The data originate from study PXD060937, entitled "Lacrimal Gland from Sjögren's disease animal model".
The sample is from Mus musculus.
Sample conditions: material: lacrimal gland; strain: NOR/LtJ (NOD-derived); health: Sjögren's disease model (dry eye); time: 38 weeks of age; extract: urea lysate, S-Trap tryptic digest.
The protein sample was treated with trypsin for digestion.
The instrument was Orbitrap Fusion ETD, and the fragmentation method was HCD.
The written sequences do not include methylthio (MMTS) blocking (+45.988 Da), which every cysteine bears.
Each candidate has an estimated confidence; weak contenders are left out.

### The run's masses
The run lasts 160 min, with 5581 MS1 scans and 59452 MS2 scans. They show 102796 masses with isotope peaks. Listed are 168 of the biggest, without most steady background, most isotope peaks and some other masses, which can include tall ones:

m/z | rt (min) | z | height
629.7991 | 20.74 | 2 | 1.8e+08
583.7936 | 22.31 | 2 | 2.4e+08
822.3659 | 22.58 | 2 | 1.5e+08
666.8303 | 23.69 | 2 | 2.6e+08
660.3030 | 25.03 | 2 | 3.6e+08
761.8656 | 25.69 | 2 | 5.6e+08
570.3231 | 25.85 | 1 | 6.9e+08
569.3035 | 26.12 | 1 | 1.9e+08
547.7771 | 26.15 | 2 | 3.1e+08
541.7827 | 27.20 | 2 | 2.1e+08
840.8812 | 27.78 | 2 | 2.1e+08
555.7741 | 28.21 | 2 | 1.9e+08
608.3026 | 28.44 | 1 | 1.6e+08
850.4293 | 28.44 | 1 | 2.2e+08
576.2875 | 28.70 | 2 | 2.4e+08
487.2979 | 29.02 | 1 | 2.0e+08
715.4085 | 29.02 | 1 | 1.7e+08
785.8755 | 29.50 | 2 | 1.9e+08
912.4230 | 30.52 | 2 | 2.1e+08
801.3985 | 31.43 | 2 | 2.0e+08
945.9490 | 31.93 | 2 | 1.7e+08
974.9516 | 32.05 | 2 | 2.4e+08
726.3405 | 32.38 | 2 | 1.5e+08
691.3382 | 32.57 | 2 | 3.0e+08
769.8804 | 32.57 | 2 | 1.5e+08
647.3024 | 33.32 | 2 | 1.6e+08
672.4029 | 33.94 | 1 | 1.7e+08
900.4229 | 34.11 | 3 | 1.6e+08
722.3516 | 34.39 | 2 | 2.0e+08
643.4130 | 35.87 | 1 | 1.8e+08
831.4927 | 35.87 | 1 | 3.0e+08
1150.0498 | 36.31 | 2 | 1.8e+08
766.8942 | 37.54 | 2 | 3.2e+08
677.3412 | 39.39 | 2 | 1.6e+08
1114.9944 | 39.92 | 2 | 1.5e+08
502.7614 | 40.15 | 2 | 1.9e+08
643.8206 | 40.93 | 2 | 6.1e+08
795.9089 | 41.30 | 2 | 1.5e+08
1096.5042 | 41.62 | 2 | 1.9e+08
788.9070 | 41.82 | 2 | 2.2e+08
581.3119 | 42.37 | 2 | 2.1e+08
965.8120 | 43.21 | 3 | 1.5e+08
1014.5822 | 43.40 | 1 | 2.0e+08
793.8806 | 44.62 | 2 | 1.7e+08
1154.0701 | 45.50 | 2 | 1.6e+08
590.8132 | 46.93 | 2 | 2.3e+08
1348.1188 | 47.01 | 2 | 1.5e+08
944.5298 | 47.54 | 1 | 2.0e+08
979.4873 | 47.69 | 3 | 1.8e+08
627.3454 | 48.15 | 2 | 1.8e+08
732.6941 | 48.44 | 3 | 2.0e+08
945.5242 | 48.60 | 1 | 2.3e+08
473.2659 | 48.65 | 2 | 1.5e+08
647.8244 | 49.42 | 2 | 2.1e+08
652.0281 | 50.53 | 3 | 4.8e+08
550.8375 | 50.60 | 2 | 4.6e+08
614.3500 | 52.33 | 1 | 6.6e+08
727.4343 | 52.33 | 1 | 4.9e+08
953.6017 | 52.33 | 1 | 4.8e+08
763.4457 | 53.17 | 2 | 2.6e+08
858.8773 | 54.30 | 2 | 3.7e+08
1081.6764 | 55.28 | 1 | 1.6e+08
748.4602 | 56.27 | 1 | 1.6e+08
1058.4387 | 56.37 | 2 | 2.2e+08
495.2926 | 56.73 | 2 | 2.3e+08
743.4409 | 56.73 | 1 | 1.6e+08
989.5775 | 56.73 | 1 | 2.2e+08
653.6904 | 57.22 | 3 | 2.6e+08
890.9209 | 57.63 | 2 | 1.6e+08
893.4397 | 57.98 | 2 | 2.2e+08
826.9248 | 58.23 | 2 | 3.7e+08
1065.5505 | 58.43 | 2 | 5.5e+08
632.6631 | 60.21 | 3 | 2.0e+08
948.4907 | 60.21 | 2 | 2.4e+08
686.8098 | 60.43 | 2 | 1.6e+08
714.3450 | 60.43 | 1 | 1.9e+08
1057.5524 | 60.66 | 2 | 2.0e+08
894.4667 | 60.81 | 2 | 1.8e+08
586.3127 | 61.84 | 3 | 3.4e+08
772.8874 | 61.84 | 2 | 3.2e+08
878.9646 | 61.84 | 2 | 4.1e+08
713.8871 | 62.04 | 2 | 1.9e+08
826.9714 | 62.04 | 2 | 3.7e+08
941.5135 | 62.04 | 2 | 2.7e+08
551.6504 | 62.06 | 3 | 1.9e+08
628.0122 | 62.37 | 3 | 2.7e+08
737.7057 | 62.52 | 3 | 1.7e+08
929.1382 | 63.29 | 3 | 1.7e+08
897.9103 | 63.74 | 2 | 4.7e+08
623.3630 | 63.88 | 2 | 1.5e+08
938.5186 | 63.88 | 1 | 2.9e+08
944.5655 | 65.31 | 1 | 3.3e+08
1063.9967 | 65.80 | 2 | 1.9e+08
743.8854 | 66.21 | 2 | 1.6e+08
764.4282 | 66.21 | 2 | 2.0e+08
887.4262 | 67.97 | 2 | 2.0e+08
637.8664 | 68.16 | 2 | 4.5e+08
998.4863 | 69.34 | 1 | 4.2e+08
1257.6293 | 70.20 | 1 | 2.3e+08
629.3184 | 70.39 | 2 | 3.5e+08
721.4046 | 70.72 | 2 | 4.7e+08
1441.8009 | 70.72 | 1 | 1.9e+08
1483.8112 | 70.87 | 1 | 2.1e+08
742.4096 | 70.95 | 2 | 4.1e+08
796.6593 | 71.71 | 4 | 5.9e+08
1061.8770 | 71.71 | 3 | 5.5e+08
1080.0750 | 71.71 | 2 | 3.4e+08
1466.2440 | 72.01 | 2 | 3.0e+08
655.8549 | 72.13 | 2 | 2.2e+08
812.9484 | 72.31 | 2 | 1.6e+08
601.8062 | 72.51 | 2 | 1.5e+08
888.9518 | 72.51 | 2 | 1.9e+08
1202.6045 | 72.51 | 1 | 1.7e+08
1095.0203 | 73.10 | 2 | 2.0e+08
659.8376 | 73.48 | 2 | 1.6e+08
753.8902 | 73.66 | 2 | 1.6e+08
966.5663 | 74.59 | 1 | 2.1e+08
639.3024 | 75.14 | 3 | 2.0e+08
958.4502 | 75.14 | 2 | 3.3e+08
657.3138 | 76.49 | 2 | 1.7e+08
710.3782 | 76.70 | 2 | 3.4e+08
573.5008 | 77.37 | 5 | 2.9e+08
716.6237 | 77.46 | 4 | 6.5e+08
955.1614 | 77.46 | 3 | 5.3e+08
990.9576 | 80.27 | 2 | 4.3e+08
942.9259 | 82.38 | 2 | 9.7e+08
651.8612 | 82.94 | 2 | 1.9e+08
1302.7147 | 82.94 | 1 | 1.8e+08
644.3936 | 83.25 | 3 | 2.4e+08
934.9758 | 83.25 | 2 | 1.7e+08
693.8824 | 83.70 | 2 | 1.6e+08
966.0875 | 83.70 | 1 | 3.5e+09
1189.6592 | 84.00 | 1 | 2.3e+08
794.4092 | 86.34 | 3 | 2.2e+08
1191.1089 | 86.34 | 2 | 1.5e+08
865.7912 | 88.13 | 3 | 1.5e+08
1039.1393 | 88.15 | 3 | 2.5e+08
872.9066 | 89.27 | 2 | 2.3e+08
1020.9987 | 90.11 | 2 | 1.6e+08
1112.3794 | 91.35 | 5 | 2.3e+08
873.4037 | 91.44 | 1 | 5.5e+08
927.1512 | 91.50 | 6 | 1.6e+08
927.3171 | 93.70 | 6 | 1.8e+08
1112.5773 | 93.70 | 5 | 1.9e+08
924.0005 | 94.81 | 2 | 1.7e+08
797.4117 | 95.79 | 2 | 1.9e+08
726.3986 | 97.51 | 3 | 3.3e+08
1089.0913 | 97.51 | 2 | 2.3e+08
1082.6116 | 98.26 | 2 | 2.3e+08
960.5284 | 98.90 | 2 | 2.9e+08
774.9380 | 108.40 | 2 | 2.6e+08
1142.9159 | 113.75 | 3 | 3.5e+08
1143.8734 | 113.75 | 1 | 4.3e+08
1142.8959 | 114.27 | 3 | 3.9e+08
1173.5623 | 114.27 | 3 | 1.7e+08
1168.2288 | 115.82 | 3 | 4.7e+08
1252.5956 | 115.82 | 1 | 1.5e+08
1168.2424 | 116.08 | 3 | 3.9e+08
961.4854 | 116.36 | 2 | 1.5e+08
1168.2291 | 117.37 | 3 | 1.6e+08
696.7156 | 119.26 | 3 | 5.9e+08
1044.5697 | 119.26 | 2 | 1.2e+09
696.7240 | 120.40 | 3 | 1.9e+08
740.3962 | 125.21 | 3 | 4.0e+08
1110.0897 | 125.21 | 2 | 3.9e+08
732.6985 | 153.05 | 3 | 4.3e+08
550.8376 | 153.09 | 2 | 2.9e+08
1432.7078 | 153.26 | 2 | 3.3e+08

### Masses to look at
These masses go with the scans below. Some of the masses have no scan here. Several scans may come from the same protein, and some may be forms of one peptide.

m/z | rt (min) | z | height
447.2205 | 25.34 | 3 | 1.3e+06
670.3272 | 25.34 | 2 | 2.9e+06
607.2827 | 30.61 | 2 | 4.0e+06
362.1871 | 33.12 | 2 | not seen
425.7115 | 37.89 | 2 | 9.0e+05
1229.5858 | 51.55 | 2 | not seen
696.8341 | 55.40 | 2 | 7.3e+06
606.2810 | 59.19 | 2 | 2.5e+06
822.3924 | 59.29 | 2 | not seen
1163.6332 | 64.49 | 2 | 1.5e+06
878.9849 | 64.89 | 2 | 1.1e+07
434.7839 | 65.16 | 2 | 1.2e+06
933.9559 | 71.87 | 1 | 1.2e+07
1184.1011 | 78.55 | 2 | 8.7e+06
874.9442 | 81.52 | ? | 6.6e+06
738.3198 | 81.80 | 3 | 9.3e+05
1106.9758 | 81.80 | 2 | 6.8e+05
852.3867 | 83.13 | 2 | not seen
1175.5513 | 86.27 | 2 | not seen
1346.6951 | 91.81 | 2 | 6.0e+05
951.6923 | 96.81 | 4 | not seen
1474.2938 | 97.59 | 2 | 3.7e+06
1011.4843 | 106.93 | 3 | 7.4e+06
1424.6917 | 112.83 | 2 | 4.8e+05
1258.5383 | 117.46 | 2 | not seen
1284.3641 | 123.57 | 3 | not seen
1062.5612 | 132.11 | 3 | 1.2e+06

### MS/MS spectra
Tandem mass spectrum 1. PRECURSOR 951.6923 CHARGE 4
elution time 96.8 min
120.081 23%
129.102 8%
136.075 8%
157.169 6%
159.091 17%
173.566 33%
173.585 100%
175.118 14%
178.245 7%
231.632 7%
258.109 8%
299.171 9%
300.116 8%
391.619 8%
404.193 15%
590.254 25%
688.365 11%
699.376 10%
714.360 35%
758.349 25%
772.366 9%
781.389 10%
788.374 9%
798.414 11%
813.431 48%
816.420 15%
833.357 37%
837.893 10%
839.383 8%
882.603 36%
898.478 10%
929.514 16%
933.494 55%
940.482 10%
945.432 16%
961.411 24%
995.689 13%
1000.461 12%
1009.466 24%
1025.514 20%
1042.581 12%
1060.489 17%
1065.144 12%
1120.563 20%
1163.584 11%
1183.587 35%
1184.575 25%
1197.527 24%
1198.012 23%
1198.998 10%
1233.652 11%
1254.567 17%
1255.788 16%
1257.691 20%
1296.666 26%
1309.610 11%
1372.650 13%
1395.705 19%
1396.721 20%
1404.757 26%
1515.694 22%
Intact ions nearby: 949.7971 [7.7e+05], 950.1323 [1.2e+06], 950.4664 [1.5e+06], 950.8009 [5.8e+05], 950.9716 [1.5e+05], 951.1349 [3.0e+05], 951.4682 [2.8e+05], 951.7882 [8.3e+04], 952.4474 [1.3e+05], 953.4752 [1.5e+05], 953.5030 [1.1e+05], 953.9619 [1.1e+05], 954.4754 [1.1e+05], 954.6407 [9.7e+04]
Candidate sequences: {"IMRPTDVPDTGLLCDLLWSDPDKDVQGWGENDR as its M+1 isotope": "90%"}
Annotated peaks: y1 (175.118), y3 (404.193), y5 (590.254), y7 (833.357), y8 (961.411), y9 (1060.489), y13 (1515.694), y13 2+ (758.349), y20 2+ (1197.527), b6 (714.360), b7 (813.431), b9 (1025.514), b11 (1183.587), b12 (1296.666), y4-H2O 2+ (258.109), y17-NH3 2+ (1000.461), b21-NH3 2+ (1184.575), W immonium (159.091)

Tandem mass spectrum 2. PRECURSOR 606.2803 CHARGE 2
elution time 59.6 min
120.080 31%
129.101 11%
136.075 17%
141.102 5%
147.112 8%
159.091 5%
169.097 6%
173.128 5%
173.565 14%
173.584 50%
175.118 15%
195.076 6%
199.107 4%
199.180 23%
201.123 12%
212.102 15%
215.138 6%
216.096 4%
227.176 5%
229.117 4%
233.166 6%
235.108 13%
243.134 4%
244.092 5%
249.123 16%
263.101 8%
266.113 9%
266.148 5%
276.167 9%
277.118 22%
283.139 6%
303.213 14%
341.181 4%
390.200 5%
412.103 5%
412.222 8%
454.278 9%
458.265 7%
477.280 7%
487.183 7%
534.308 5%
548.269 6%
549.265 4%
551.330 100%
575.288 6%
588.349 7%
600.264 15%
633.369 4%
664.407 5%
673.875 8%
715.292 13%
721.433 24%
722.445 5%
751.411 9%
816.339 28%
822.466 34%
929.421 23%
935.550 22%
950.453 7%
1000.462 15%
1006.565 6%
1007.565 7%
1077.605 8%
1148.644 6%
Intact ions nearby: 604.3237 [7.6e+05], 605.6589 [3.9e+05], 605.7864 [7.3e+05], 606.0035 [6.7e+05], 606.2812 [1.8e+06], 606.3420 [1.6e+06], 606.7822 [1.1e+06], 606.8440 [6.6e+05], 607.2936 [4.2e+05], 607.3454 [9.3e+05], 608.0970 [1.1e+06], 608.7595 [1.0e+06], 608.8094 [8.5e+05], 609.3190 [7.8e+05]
Candidate sequences: {"NPALTDIYCR": "99%"}
Annotated peaks: y1 (175.118), y3 (487.183), y4 (600.264), y5 (715.292), y6 (816.339), y7 (929.421), y8 (1000.462), y9 2+ (549.265), b2 (212.102), b3 (283.139), b2-NH3 (195.076), b3-NH3 (266.113), Y immonium (136.075)

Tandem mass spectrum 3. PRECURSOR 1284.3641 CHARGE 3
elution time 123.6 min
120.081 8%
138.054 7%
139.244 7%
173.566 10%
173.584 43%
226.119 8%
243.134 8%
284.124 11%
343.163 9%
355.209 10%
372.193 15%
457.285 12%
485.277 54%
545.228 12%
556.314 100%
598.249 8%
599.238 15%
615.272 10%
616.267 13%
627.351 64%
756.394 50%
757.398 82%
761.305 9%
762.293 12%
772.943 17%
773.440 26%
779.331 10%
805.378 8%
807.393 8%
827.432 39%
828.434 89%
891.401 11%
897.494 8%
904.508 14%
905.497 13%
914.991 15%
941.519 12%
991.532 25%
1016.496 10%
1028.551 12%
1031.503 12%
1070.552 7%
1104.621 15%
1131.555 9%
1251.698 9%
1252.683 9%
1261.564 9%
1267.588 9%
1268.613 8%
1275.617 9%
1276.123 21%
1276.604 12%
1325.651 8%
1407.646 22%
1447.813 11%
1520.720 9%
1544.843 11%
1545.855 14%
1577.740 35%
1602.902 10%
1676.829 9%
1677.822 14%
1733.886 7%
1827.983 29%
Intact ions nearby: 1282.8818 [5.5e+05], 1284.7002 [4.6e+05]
Candidate sequences: {"LSEVLAGGGPFPLTTEILEVPEGPPVFLSPWVSFLR": "60%"}
Annotated peaks: y7 (904.508), y8 (991.532), y9 (1104.621), y10 (1251.698), y12 (1447.813), y13 (1544.843), y13 2+ (772.943), y16 (1827.983), b11 (1028.551), y16-H2O 2+ (905.497), F immonium (120.081), y13 2+ isotope (773.440), y13 isotope (1545.855)

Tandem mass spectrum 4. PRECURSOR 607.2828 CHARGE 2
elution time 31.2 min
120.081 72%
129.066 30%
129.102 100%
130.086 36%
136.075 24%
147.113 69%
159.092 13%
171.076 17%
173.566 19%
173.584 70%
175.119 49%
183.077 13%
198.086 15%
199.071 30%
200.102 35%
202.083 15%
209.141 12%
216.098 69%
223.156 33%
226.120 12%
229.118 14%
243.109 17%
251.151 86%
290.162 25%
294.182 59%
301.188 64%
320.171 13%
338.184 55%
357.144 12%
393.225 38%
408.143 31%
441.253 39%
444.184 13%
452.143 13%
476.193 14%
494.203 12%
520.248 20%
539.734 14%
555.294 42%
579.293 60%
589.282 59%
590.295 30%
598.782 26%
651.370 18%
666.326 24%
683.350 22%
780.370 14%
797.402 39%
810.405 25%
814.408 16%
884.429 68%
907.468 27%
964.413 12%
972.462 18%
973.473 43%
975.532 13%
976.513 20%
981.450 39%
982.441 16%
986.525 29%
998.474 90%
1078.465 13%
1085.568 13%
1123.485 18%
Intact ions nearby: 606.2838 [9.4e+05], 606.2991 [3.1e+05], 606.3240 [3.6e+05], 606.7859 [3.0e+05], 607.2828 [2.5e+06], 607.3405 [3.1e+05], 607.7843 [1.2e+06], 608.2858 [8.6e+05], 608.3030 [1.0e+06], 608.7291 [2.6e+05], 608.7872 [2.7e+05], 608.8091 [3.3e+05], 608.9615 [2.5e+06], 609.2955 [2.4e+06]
Candidate sequences: {"TNNSNQNFFK": "99%"}
Annotated peaks: y1 (147.113), y2 (294.182), y3 (441.253), y4 (555.294), y5 (683.350), y6 (797.402), y7 (884.429), y8 (998.474), b2 (216.098), y1-H2O (129.102), y1-NH3 (130.086), y5-NH3 (666.326), y6-NH3 (780.370), y8-NH3 (981.450), b2-H2O (198.086), b2-NH3 (199.071), internal NSNQ (444.184), F immonium (120.081)

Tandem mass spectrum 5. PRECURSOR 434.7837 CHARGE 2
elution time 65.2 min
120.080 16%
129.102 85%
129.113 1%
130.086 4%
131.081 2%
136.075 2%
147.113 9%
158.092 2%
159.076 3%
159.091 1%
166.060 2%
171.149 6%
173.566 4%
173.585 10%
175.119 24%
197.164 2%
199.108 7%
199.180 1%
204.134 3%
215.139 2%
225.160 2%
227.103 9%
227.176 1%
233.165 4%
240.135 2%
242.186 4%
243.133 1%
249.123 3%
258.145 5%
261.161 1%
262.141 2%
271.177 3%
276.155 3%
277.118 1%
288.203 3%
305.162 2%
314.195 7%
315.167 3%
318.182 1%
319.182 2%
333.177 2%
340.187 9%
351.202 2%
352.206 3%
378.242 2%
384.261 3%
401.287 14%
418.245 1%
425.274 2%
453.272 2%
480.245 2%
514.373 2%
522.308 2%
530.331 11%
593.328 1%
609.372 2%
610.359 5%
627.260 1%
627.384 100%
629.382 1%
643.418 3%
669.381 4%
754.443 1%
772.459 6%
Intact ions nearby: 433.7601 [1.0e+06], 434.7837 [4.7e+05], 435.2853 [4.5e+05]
Candidate sequences: {"KPELILR": "45%", "KPEIILR": "45%", "LKPIELR": "5%"}
Annotated peaks under the best match: y1 (175.119), y2 (288.203), y3 (401.287), y4 (514.373), y5 (643.418), y1-NH3 (158.092), y2-NH3 (271.177), y3-NH3 (384.261), R immonium (129.113)

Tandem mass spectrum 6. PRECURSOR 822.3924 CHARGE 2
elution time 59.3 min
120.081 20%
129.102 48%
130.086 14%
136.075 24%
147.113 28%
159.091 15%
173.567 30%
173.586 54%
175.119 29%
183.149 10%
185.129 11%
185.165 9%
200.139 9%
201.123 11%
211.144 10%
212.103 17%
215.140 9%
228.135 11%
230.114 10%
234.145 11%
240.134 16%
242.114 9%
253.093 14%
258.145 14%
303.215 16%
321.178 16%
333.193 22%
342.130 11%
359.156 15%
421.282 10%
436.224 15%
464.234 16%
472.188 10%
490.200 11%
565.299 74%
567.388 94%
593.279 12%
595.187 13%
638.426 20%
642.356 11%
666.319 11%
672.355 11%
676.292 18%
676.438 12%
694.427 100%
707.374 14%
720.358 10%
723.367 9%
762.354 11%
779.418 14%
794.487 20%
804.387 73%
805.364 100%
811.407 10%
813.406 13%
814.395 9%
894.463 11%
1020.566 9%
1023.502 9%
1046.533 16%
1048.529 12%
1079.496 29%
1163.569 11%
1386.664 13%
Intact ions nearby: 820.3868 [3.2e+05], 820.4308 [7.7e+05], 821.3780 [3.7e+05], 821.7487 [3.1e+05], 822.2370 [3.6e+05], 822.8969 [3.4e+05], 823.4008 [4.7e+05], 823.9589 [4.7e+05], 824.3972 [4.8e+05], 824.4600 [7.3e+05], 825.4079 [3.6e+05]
Candidate sequences: {"KESFEETLDPFSSK": "99%"}
Annotated peaks: y1 (147.113), y2 (234.145), y3 (321.178), y5 (565.299), y8 (894.463), y9 (1023.502), b2 (258.145), b9 (1079.496), y1-H2O (129.102), y1-NH3 (130.086), b2-H2O (240.134), F immonium (120.081)

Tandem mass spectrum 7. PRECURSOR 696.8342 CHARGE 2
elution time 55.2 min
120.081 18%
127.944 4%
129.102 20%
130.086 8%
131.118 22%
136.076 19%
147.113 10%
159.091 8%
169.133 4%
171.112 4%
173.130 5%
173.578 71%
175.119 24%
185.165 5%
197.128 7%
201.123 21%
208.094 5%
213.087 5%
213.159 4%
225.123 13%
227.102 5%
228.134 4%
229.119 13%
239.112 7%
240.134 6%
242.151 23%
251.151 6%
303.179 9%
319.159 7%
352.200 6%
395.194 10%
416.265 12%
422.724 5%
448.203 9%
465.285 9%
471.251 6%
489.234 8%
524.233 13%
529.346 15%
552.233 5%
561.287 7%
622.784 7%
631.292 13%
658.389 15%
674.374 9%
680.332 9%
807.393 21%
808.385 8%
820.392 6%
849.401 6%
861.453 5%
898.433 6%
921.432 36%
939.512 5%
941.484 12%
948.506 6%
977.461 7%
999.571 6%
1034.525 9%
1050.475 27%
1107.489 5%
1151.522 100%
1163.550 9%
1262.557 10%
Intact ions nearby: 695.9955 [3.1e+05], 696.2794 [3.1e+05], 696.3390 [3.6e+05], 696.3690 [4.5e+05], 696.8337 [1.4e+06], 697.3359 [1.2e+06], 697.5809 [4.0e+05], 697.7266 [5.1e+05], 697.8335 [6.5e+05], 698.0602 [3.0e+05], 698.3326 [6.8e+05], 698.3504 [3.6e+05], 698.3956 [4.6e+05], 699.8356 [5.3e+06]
Candidate sequences: {"LQTENCELLQR": "99%"}
Annotated peaks: y1 (175.119), y2 (303.179), y3 (416.265), y4 (529.346), y5 (658.389), y6 (807.393), y7 (921.432), y8 (1050.475), y9 (1151.522), b2 (242.151), y6-H2O 2+ (395.194), y10-NH3 (1262.557), y10-H2O 2+ (631.292), b2-NH3 (225.123)

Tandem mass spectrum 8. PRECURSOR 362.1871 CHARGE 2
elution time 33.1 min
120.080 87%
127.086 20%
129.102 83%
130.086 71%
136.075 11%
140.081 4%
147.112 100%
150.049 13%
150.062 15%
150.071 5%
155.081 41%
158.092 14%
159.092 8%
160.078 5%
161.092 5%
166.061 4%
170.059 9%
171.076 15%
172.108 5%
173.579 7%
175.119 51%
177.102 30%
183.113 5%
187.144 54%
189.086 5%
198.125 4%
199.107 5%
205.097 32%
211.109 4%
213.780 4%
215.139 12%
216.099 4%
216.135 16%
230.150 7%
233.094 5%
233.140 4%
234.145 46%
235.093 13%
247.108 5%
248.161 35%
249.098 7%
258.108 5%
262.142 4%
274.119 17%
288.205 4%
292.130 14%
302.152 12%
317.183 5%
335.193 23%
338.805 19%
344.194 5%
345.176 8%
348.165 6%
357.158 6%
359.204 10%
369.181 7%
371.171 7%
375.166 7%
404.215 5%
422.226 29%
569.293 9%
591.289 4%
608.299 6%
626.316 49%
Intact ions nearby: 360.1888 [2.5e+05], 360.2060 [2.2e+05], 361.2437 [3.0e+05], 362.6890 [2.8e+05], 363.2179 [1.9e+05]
Candidate sequences: none found

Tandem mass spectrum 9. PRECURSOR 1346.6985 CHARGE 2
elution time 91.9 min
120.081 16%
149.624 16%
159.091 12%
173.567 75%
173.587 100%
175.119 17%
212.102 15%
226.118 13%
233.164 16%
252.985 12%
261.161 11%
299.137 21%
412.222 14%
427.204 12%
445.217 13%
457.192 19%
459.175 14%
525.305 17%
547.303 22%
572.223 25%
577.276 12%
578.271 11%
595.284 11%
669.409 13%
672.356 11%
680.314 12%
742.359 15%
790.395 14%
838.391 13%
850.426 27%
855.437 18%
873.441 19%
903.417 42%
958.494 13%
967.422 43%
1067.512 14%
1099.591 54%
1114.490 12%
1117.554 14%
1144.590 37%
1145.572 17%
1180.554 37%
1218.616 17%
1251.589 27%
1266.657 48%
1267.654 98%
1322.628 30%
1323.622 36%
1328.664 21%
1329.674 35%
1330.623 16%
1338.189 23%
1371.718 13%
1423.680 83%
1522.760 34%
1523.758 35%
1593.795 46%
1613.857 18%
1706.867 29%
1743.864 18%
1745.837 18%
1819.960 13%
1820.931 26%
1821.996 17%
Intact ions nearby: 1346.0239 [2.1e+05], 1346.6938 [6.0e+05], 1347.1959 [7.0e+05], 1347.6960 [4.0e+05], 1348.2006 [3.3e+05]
Candidate sequences: {"FISNPNSIILAVTAANTDMATSEALK": "90%"}
Annotated peaks: y5 (547.303), y8 (850.426), y11 (1180.554), y12 (1251.589), y13 (1322.628), y14 (1423.680), y15 (1522.760), y16 (1593.795), y17 (1706.867), y18 (1819.960), b2 (261.161), b8 (873.441), y19-NH3 2+ (958.494), b7-H2O (742.359), b8-H2O (855.437), a2 (233.164), prec-NH3 2+ (1338.189), internal SNP (299.137), internal ISNP (412.222), internal PNSII (525.305), F immonium (120.081), y13 isotope (1323.622), y15 isotope (1523.758)

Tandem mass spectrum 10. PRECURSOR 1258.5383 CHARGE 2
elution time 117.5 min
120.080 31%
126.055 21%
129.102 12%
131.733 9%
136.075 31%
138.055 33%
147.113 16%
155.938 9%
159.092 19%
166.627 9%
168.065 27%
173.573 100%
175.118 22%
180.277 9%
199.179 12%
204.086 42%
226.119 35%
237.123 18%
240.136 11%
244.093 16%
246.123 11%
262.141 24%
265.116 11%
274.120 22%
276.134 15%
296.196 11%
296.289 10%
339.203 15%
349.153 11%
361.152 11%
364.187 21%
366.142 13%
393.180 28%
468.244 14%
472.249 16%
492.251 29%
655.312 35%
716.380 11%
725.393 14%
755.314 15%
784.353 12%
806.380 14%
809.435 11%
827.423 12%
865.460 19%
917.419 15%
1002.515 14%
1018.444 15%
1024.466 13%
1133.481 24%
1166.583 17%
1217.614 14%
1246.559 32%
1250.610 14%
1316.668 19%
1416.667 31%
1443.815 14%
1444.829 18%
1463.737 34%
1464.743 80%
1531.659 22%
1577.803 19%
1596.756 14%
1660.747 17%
Candidate sequences: {"SWSYGQFEDGILDTCLYVMDK": "99%"}
Annotated peaks: y1 (147.113), y2 (262.141), y3 (393.180), y4 (492.251), y5 (655.312), y8 (1018.444), y9 (1133.481), y10 (1246.559), y12 (1416.667), y13 (1531.659), y14 (1660.747), b2 (274.120), b3 (361.152), y1-H2O (129.102), a2 (246.123), internal YGQ (349.153), F immonium (120.080), Y immonium (136.075), W immonium (159.092)

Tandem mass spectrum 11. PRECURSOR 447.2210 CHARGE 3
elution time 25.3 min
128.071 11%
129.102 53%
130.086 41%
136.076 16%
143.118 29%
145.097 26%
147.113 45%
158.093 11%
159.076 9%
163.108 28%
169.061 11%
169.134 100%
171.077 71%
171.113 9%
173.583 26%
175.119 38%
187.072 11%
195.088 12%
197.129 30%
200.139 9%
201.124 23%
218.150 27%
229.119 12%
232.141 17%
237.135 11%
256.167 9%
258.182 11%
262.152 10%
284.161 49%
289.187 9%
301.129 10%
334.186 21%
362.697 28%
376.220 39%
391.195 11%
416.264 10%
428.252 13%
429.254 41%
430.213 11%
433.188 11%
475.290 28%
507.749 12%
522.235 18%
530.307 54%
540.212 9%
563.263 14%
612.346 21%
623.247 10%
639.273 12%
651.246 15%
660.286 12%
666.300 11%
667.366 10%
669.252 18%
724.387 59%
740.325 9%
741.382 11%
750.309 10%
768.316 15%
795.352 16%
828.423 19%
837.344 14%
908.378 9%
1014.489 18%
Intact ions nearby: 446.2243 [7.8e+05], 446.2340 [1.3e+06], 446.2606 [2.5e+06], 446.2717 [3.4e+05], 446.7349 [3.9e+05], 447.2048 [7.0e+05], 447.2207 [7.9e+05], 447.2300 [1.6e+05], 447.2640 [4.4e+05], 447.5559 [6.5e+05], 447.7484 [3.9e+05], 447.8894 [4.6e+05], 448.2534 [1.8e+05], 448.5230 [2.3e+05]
Candidate sequences: {"PVEGESEHVSAAK": "99%"}
Annotated peaks: y1 (147.113), y2 (218.150), y3 (289.187), y3 2+ (145.097), y4 (376.220), y5 (475.290), y6 (612.346), y8 (828.423), y10 (1014.489), y10 2+ (507.749), b2 (197.129), b8 2+ (433.188), y1-H2O (129.102), y1-NH3 (130.086), y2-H2O (200.139), y2-NH3 (201.124), y11-H2O 2+ (563.263), a2 (169.134)

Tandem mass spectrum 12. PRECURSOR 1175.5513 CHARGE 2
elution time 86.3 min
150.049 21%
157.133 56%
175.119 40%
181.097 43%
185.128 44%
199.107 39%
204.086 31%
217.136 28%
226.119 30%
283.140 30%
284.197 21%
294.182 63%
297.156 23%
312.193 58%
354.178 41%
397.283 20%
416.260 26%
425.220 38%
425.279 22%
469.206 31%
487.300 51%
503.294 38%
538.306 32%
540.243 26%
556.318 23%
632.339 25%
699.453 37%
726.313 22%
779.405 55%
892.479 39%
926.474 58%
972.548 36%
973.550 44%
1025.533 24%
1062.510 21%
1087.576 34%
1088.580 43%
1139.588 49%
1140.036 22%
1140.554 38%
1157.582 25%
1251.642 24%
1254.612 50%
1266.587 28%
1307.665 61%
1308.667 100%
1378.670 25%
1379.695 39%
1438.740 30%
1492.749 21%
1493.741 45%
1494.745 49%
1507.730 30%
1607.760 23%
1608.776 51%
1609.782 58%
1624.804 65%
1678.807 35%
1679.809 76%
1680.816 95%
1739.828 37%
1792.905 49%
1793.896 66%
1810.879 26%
Candidate sequences: {"APGQADAN(+0.98)GEALDNVFFESLQR": "99%"}
Annotated peaks: y1 (175.119), y3 (416.260), y4 (503.294), y5 (632.339), y6 (779.405), y7 (926.474), y8 (1025.533), y9 (1139.588), y10 (1254.612), y12 (1438.740), y14 (1624.804), y15 (1739.828), y16 (1810.879), y21 2+ (1140.036), b3 (226.119), b4 (354.178), b5 (425.220), b6 (540.243), b8 (726.313), y14-NH3 (1607.760), internal PGQ (283.140), internal PGQAD (469.206)

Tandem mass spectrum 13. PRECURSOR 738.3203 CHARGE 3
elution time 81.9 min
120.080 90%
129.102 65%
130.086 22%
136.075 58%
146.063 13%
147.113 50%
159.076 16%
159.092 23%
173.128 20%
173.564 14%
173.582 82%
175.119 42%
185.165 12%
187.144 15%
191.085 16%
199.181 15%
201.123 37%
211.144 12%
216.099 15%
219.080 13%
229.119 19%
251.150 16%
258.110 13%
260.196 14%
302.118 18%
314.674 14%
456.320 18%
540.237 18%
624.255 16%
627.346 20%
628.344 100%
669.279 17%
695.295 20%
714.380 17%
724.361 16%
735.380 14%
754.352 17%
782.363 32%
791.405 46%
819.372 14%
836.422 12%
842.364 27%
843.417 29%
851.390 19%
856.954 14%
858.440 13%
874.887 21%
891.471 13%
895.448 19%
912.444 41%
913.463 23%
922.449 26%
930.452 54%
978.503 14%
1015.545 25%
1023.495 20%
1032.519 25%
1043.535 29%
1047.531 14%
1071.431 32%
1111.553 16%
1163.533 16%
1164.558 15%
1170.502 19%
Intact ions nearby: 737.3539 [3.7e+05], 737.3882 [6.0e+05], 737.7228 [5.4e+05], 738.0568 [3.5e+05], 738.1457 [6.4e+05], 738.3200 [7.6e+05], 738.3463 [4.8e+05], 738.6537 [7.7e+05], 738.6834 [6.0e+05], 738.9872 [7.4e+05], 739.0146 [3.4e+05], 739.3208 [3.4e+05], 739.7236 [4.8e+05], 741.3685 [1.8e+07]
Candidate sequences: {"MSTEQENTEMHLIECMLK": "99%"}
Annotated peaks: y1 (147.113), y2 (260.196), y4 (540.237), y5 (669.279), y6 (782.363), y7 (895.448), y8 (1032.519), y9 (1163.533), y12 2+ (754.352), b2 (219.080), y1-H2O (129.102), y1-NH3 (130.086), b3-H2O (302.118), a2 (191.085)
Probably co-isolated: DLYANTVLSGGTTMYPGIADR (3+, m/z 739.03): y1 (175.119), b2 (229.119), y6 (628.344), y7 (791.405), y8 (922.449), y9 (1023.495)

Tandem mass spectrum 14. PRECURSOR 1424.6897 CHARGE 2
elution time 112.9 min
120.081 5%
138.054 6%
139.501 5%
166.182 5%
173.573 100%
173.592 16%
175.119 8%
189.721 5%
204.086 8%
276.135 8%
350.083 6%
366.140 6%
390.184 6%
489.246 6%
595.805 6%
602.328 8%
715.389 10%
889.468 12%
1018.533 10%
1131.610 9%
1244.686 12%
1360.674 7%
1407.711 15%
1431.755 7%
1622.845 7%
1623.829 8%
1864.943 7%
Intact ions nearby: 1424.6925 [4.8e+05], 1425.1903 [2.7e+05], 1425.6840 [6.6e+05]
Candidate sequences: {"ACEVFQNFLQSQYIIESSILQADR": "90%"}
Annotated peaks: y1 (175.119), y4 (489.246), y5 (602.328), y8 (889.468), y9 (1018.533), y10 (1131.610), y11 (1244.686), y14 (1622.845), b3 (350.083), F immonium (120.081)

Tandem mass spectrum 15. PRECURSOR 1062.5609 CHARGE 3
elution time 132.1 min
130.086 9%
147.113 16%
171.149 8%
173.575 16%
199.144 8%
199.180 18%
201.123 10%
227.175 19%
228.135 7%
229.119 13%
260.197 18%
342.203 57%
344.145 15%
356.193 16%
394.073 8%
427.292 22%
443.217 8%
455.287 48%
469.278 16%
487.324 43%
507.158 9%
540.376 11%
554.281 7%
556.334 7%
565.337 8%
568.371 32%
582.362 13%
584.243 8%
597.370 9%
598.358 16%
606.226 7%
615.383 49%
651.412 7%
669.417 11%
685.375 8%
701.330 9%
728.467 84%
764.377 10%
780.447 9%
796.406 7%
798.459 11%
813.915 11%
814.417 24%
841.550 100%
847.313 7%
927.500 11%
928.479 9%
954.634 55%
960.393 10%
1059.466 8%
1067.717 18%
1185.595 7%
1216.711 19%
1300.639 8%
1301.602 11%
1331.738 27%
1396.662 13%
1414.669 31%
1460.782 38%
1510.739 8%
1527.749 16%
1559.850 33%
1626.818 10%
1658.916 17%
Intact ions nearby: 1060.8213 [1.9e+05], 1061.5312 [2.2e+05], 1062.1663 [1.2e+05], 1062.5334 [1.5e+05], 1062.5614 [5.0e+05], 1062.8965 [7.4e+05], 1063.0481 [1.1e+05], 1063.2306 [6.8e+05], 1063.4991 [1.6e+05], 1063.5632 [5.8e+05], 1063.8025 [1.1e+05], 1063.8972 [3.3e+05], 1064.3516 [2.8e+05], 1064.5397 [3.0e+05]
Candidate sequences: {"LLDIITEEGNSDGGIVVEDCLILLQNLLK": "99%"}
Annotated peaks: y1 (147.113), y2 (260.197), y4 (487.324), y5 (615.383), y6 (728.467), y7 (841.550), y8 (954.634), y9 (1067.717), y10 (1216.711), y11 (1331.738), y12 (1460.782), y13 (1559.850), y14 (1658.916), b2 (227.175), b3 (342.203), b4 (455.287), b5 (568.371), b6 (669.417), b7 (798.459), b8 (927.500), b11 (1185.595), b14 (1414.669), b15 (1527.749), b16 (1626.818), y1-NH3 (130.086), y5-NH3 (598.358), b6-H2O (651.412), b7-H2O (780.447), b14-H2O (1396.662), b15-NH3 (1510.739), a2 (199.180), a4 (427.292), a5 (540.376), internal VV-CO (171.149), internal VV (199.144), internal LD-CO (201.123), internal NL (228.135), internal LD (229.119), internal VED (344.145), internal LQN (356.193), internal EDC (394.073), internal VVED (443.217), internal LLQN (469.278), internal EDCL (507.158)

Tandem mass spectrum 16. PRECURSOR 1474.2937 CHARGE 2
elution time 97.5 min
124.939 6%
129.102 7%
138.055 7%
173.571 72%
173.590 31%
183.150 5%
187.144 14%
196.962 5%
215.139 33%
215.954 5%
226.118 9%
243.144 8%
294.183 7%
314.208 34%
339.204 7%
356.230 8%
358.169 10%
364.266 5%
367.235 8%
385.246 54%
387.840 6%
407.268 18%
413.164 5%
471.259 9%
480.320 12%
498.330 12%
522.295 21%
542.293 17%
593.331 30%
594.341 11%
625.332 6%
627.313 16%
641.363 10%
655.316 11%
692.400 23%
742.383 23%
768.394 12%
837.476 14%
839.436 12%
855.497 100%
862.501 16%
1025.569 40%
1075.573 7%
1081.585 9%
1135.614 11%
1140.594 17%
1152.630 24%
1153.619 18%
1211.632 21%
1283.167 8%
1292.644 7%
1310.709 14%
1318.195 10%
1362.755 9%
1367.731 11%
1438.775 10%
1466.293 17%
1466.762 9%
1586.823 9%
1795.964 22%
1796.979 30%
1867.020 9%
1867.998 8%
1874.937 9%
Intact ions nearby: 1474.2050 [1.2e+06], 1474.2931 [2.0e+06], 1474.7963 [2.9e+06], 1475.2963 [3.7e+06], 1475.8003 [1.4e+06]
Candidate sequences: {"TIVAINKDPEAPIFQVADYGIVADLFK": "99%"}
Annotated peaks: y2 (294.183), y3 (407.268), y4 (522.295), y5 (593.331), y6 (692.400), y8 (862.501), y9 (1025.569), y10 (1140.594), y11 (1211.632), y12 (1310.709), y13 (1438.775), y16 (1795.964), y17 (1867.020), b2 (215.139), b3 (314.208), b4 (385.246), b5 (498.330), b8 (855.497), b10 (1081.585), b11 (1152.630), b13 (1362.755), y1-H2O (129.102), b4-H2O (367.235), b5-H2O (480.320), b8-H2O (837.476), b11-NH3 (1135.614), a2 (187.144), internal NK (243.144), internal INK (356.230), internal INKD (471.259), y16 isotope (1796.979)

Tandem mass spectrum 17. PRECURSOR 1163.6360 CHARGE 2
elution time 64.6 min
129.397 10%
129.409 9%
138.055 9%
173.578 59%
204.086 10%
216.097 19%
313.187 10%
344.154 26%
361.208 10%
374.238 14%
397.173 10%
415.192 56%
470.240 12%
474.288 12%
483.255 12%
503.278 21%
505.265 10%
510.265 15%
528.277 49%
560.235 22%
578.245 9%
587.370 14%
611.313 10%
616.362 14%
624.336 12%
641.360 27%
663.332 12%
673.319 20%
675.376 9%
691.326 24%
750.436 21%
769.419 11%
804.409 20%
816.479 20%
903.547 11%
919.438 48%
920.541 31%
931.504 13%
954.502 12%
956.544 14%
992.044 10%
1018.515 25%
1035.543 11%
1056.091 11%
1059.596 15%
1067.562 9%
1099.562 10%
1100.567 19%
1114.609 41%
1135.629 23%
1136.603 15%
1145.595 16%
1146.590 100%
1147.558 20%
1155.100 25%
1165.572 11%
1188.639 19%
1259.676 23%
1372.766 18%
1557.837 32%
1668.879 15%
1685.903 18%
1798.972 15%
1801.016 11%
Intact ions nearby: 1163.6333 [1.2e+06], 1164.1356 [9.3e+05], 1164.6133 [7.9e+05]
Candidate sequences: {"SQQALLQGQLAEKDSLIENLK": "99%"}
Annotated peaks: y3 (374.238), y4 (503.278), y5 (616.362), y7 (816.479), y8 (931.504), y9 (1059.596), y10 (1188.639), y11 (1259.676), y12 (1372.766), y14 (1557.837), y15 (1685.903), y16 (1798.972), y17 2+ (956.544), y18 2+ (992.044), y19 2+ (1056.091), b2 (216.097), b3 (344.154), b4 (415.192), b5 (528.277), b6 (641.360), b7 (769.419), b9 (954.502), y15-NH3 (1668.879), b5-H2O (510.265), b6-NH3 (624.336), prec-NH3 2+ (1155.100), internal QAL (313.187)

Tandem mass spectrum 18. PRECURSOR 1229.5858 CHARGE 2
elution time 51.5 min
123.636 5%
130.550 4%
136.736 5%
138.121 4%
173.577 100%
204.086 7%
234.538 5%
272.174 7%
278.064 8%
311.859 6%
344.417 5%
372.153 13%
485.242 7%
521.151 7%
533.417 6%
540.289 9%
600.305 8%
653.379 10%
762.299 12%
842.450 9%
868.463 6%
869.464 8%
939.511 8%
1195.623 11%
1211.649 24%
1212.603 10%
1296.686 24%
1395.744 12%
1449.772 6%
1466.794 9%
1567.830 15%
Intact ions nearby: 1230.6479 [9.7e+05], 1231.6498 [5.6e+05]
Candidate sequences: {"CQNEQLQTAVTQQASQIQQHK as its M+1 isotope": "99%"}
Annotated peaks: y4 (540.289), y5 (653.379), y7 (868.463), y8 (939.511), y10 (1195.623), y11 (1296.686), y12 (1395.744), y13 (1466.794), y14 (1567.830), b2 (278.064), b4 (521.151), b6 (762.299), y13-NH3 (1449.772), internal QNE (372.153), internal NEQL (485.242), y7 isotope (869.464)

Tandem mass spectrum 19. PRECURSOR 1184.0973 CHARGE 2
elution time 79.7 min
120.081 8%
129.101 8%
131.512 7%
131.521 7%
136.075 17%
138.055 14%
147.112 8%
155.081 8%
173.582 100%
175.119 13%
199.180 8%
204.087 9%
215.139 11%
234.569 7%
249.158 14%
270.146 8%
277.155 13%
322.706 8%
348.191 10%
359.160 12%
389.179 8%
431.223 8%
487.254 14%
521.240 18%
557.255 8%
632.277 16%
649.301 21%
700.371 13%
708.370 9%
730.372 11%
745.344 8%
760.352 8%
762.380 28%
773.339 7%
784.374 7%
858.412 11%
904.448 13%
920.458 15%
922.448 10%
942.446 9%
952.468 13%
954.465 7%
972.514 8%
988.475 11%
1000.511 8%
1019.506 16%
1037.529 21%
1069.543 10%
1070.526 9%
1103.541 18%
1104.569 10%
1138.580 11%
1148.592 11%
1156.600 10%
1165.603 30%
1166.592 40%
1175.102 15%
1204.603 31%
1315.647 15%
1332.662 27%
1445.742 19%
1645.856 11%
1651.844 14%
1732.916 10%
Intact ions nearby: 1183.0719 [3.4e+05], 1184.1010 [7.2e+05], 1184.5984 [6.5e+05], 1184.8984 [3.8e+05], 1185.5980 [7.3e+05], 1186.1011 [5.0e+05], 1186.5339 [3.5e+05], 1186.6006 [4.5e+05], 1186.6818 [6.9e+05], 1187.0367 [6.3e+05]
Candidate sequences: {"YLATADSSLLQTNNLLQQMDK": "99%"}
Annotated peaks: y1 (147.112), y4 (521.240), y5 (649.301), y6 (762.380), y9 (1103.541), y10 (1204.603), y11 (1332.662), y12 (1445.742), y14 (1645.856), y15 (1732.916), b2 (277.155), b3 (348.191), b9 (922.448), y1-H2O (129.101), y5-NH3 (632.277), y6-NH3 (745.344), y11-NH3 (1315.647), y19-NH3 2+ (1037.529), b4-H2O (431.223), b9-H2O (904.448), a2 (249.158), prec-H2O 2+ (1175.102), Y immonium (136.075)

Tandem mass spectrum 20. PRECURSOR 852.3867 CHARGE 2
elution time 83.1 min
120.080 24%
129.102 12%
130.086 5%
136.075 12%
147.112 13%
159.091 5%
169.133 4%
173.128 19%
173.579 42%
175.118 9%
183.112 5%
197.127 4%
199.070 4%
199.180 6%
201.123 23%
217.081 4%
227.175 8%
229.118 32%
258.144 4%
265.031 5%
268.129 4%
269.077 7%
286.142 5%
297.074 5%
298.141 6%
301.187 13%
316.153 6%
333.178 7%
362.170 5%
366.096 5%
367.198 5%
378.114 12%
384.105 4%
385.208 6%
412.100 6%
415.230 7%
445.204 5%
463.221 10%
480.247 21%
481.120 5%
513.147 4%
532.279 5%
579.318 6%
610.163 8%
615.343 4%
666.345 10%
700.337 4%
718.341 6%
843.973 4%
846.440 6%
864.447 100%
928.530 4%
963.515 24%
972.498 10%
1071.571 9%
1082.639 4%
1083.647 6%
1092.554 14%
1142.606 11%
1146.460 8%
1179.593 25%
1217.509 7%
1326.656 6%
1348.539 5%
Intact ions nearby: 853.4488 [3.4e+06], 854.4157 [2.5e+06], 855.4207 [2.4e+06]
Candidate sequences: {"IDCFSEVPTSVFGEK": "99%"}
Annotated peaks: y1 (147.112), y3 (333.178), y4 (480.247), y5 (579.318), y6 (666.345), y8 (864.447), y9 (963.515), y10 (1092.554), y11 (1179.593), y12 (1326.656), b2 (229.118), b3 (378.114), y1-H2O (129.102), y1-NH3 (130.086), y2-H2O (258.144), y3-NH3 (316.153), y4-NH3 (463.221), y8-H2O (846.440), a2 (201.123), internal VP-CO (169.133), internal VP (197.127), internal SE-H2O (199.070), internal SE (217.081), internal DC (265.031), internal PTS-H2O (268.129), internal CF-CO (269.077), internal PTS (286.142), internal CF (297.074), internal CFS-H2O (366.096), internal CFS (384.105), internal VPTS (385.208), internal DCF (412.100), internal CFSE (513.147), internal PTSVF (532.279), F immonium (120.080)
Probably co-isolated: TVFDVAVDELSLNPGK (2+, m/z 852.44): y3 (301.187), y4 (415.230), y6 (615.343), y9 (972.498), y10 (1071.571), y11 (1142.606)

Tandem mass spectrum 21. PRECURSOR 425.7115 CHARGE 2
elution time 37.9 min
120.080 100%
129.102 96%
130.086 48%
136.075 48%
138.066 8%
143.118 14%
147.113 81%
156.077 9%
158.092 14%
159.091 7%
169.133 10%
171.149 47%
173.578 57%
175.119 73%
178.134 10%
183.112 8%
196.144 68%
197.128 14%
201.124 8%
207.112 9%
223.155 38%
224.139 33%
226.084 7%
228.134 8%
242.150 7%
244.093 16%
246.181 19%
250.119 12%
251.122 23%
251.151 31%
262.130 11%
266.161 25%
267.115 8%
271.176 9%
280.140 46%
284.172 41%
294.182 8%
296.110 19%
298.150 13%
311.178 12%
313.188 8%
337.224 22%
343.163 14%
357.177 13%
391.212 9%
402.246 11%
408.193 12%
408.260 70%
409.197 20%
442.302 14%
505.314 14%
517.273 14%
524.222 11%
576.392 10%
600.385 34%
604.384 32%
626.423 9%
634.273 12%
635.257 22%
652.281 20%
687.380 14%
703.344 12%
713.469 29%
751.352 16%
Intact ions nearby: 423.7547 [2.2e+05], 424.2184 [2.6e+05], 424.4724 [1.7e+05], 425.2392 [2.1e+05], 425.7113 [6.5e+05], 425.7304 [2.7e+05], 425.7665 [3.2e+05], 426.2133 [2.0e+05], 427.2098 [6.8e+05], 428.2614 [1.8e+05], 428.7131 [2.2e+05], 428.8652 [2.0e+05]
Candidate sequences: {"VVQDLCK": "99%"}
Annotated peaks: y1 (147.113), y2 (296.110), y3 (409.197), y4 (524.222), y5 (652.281), y6 (751.352), y1-H2O (129.102), y1-NH3 (130.086), y5-H2O (634.273), y5-NH3 (635.257), a2 (171.149)

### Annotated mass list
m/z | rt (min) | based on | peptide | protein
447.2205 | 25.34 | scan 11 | PVEGESEHVSAAK | Uso1
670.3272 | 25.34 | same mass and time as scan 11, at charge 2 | PVEGESEHVSAAK | Uso1
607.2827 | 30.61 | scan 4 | TNNSNQNFFK | Uso1
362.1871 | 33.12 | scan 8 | no label | -
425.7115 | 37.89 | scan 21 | VVQDLCK | Etfa
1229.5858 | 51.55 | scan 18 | CQNEQLQTAVTQQASQIQQHK as its M+1 isotope | Uso1
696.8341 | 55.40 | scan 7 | LQTENCELLQR | Uso1
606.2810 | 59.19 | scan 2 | NPALTDIYCR | Pml
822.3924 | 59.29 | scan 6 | KESFEETLDPFSSK | F13a1
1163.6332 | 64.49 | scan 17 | SQQALLQGQLAEKDSLIENLK | Uso1
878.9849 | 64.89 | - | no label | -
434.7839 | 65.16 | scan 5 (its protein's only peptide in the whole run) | KPELILR (I or L uncertain) | Cyp4f3 (rests on one peptide)
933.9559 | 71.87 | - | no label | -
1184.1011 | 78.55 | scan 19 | YLATADSSLLQTNNLLQQMDK | Lama3
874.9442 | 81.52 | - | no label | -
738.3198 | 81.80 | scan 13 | MSTEQENTEMHLIECMLK | Csprs (or a close relative)
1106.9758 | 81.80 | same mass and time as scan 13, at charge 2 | MSTEQENTEMHLIECMLK | Csprs (or a close relative)
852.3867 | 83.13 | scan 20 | IDCFSEVPTSVFGEK | Nop56
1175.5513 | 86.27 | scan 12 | APGQADAN(+0.98)GEALDNVFFESLQR | Pml
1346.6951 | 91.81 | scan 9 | FISNPNSIILAVTAANTDMATSEALK | Dnm1l
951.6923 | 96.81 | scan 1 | IMRPTDVPDTGLLCDLLWSDPDKDVQGWGENDR as its M+1 isotope | Ppp1cb
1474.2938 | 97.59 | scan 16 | TIVAINKDPEAPIFQVADYGIVADLFK | Etfa
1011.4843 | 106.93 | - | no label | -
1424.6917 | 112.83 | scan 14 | ACEVFQNFLQSQYIIESSILQADR | Gbp9
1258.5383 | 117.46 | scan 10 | SWSYGQFEDGILDTCLYVMDK | F13a1
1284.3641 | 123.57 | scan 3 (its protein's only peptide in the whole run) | LSEVLAGGGPFPLTTEILEVPEGPPVFLSPWVSFLR (uncertain) | Themis2, if the peptide is right (rests on one peptide)
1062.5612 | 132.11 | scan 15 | LLDIITEEGNSDGGIVVEDCLILLQNLLK | Uso1

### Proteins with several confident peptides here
- Scans 2 and 12: 2 peptides of Protein PML (Pml, Q60953). These scans cover residues 98-119 and 200-209 of its 885 residues.
- Scans 4, 7, 11, 15, 17 and 18: 6 peptides of General vesicular transport factor p115 (Uso1, Q9Z1Z0). These scans cover residues 213-251, 678-698, 744-764, 811-821 and 830-842 of its 959 residues.
- Scans 6 and 10: 2 peptides of Coagulation factor XIII A chain (F13a1, Q8BH61). These scans cover residues 225-245 and 571-584 of its 732 residues.
- Scans 16 and 21: 2 peptides of Electron transfer flavoprotein subunit alpha, mitochondrial (Etfa, Q99LC5). These scans cover residues 63-69 and 295-321 of its 333 residues.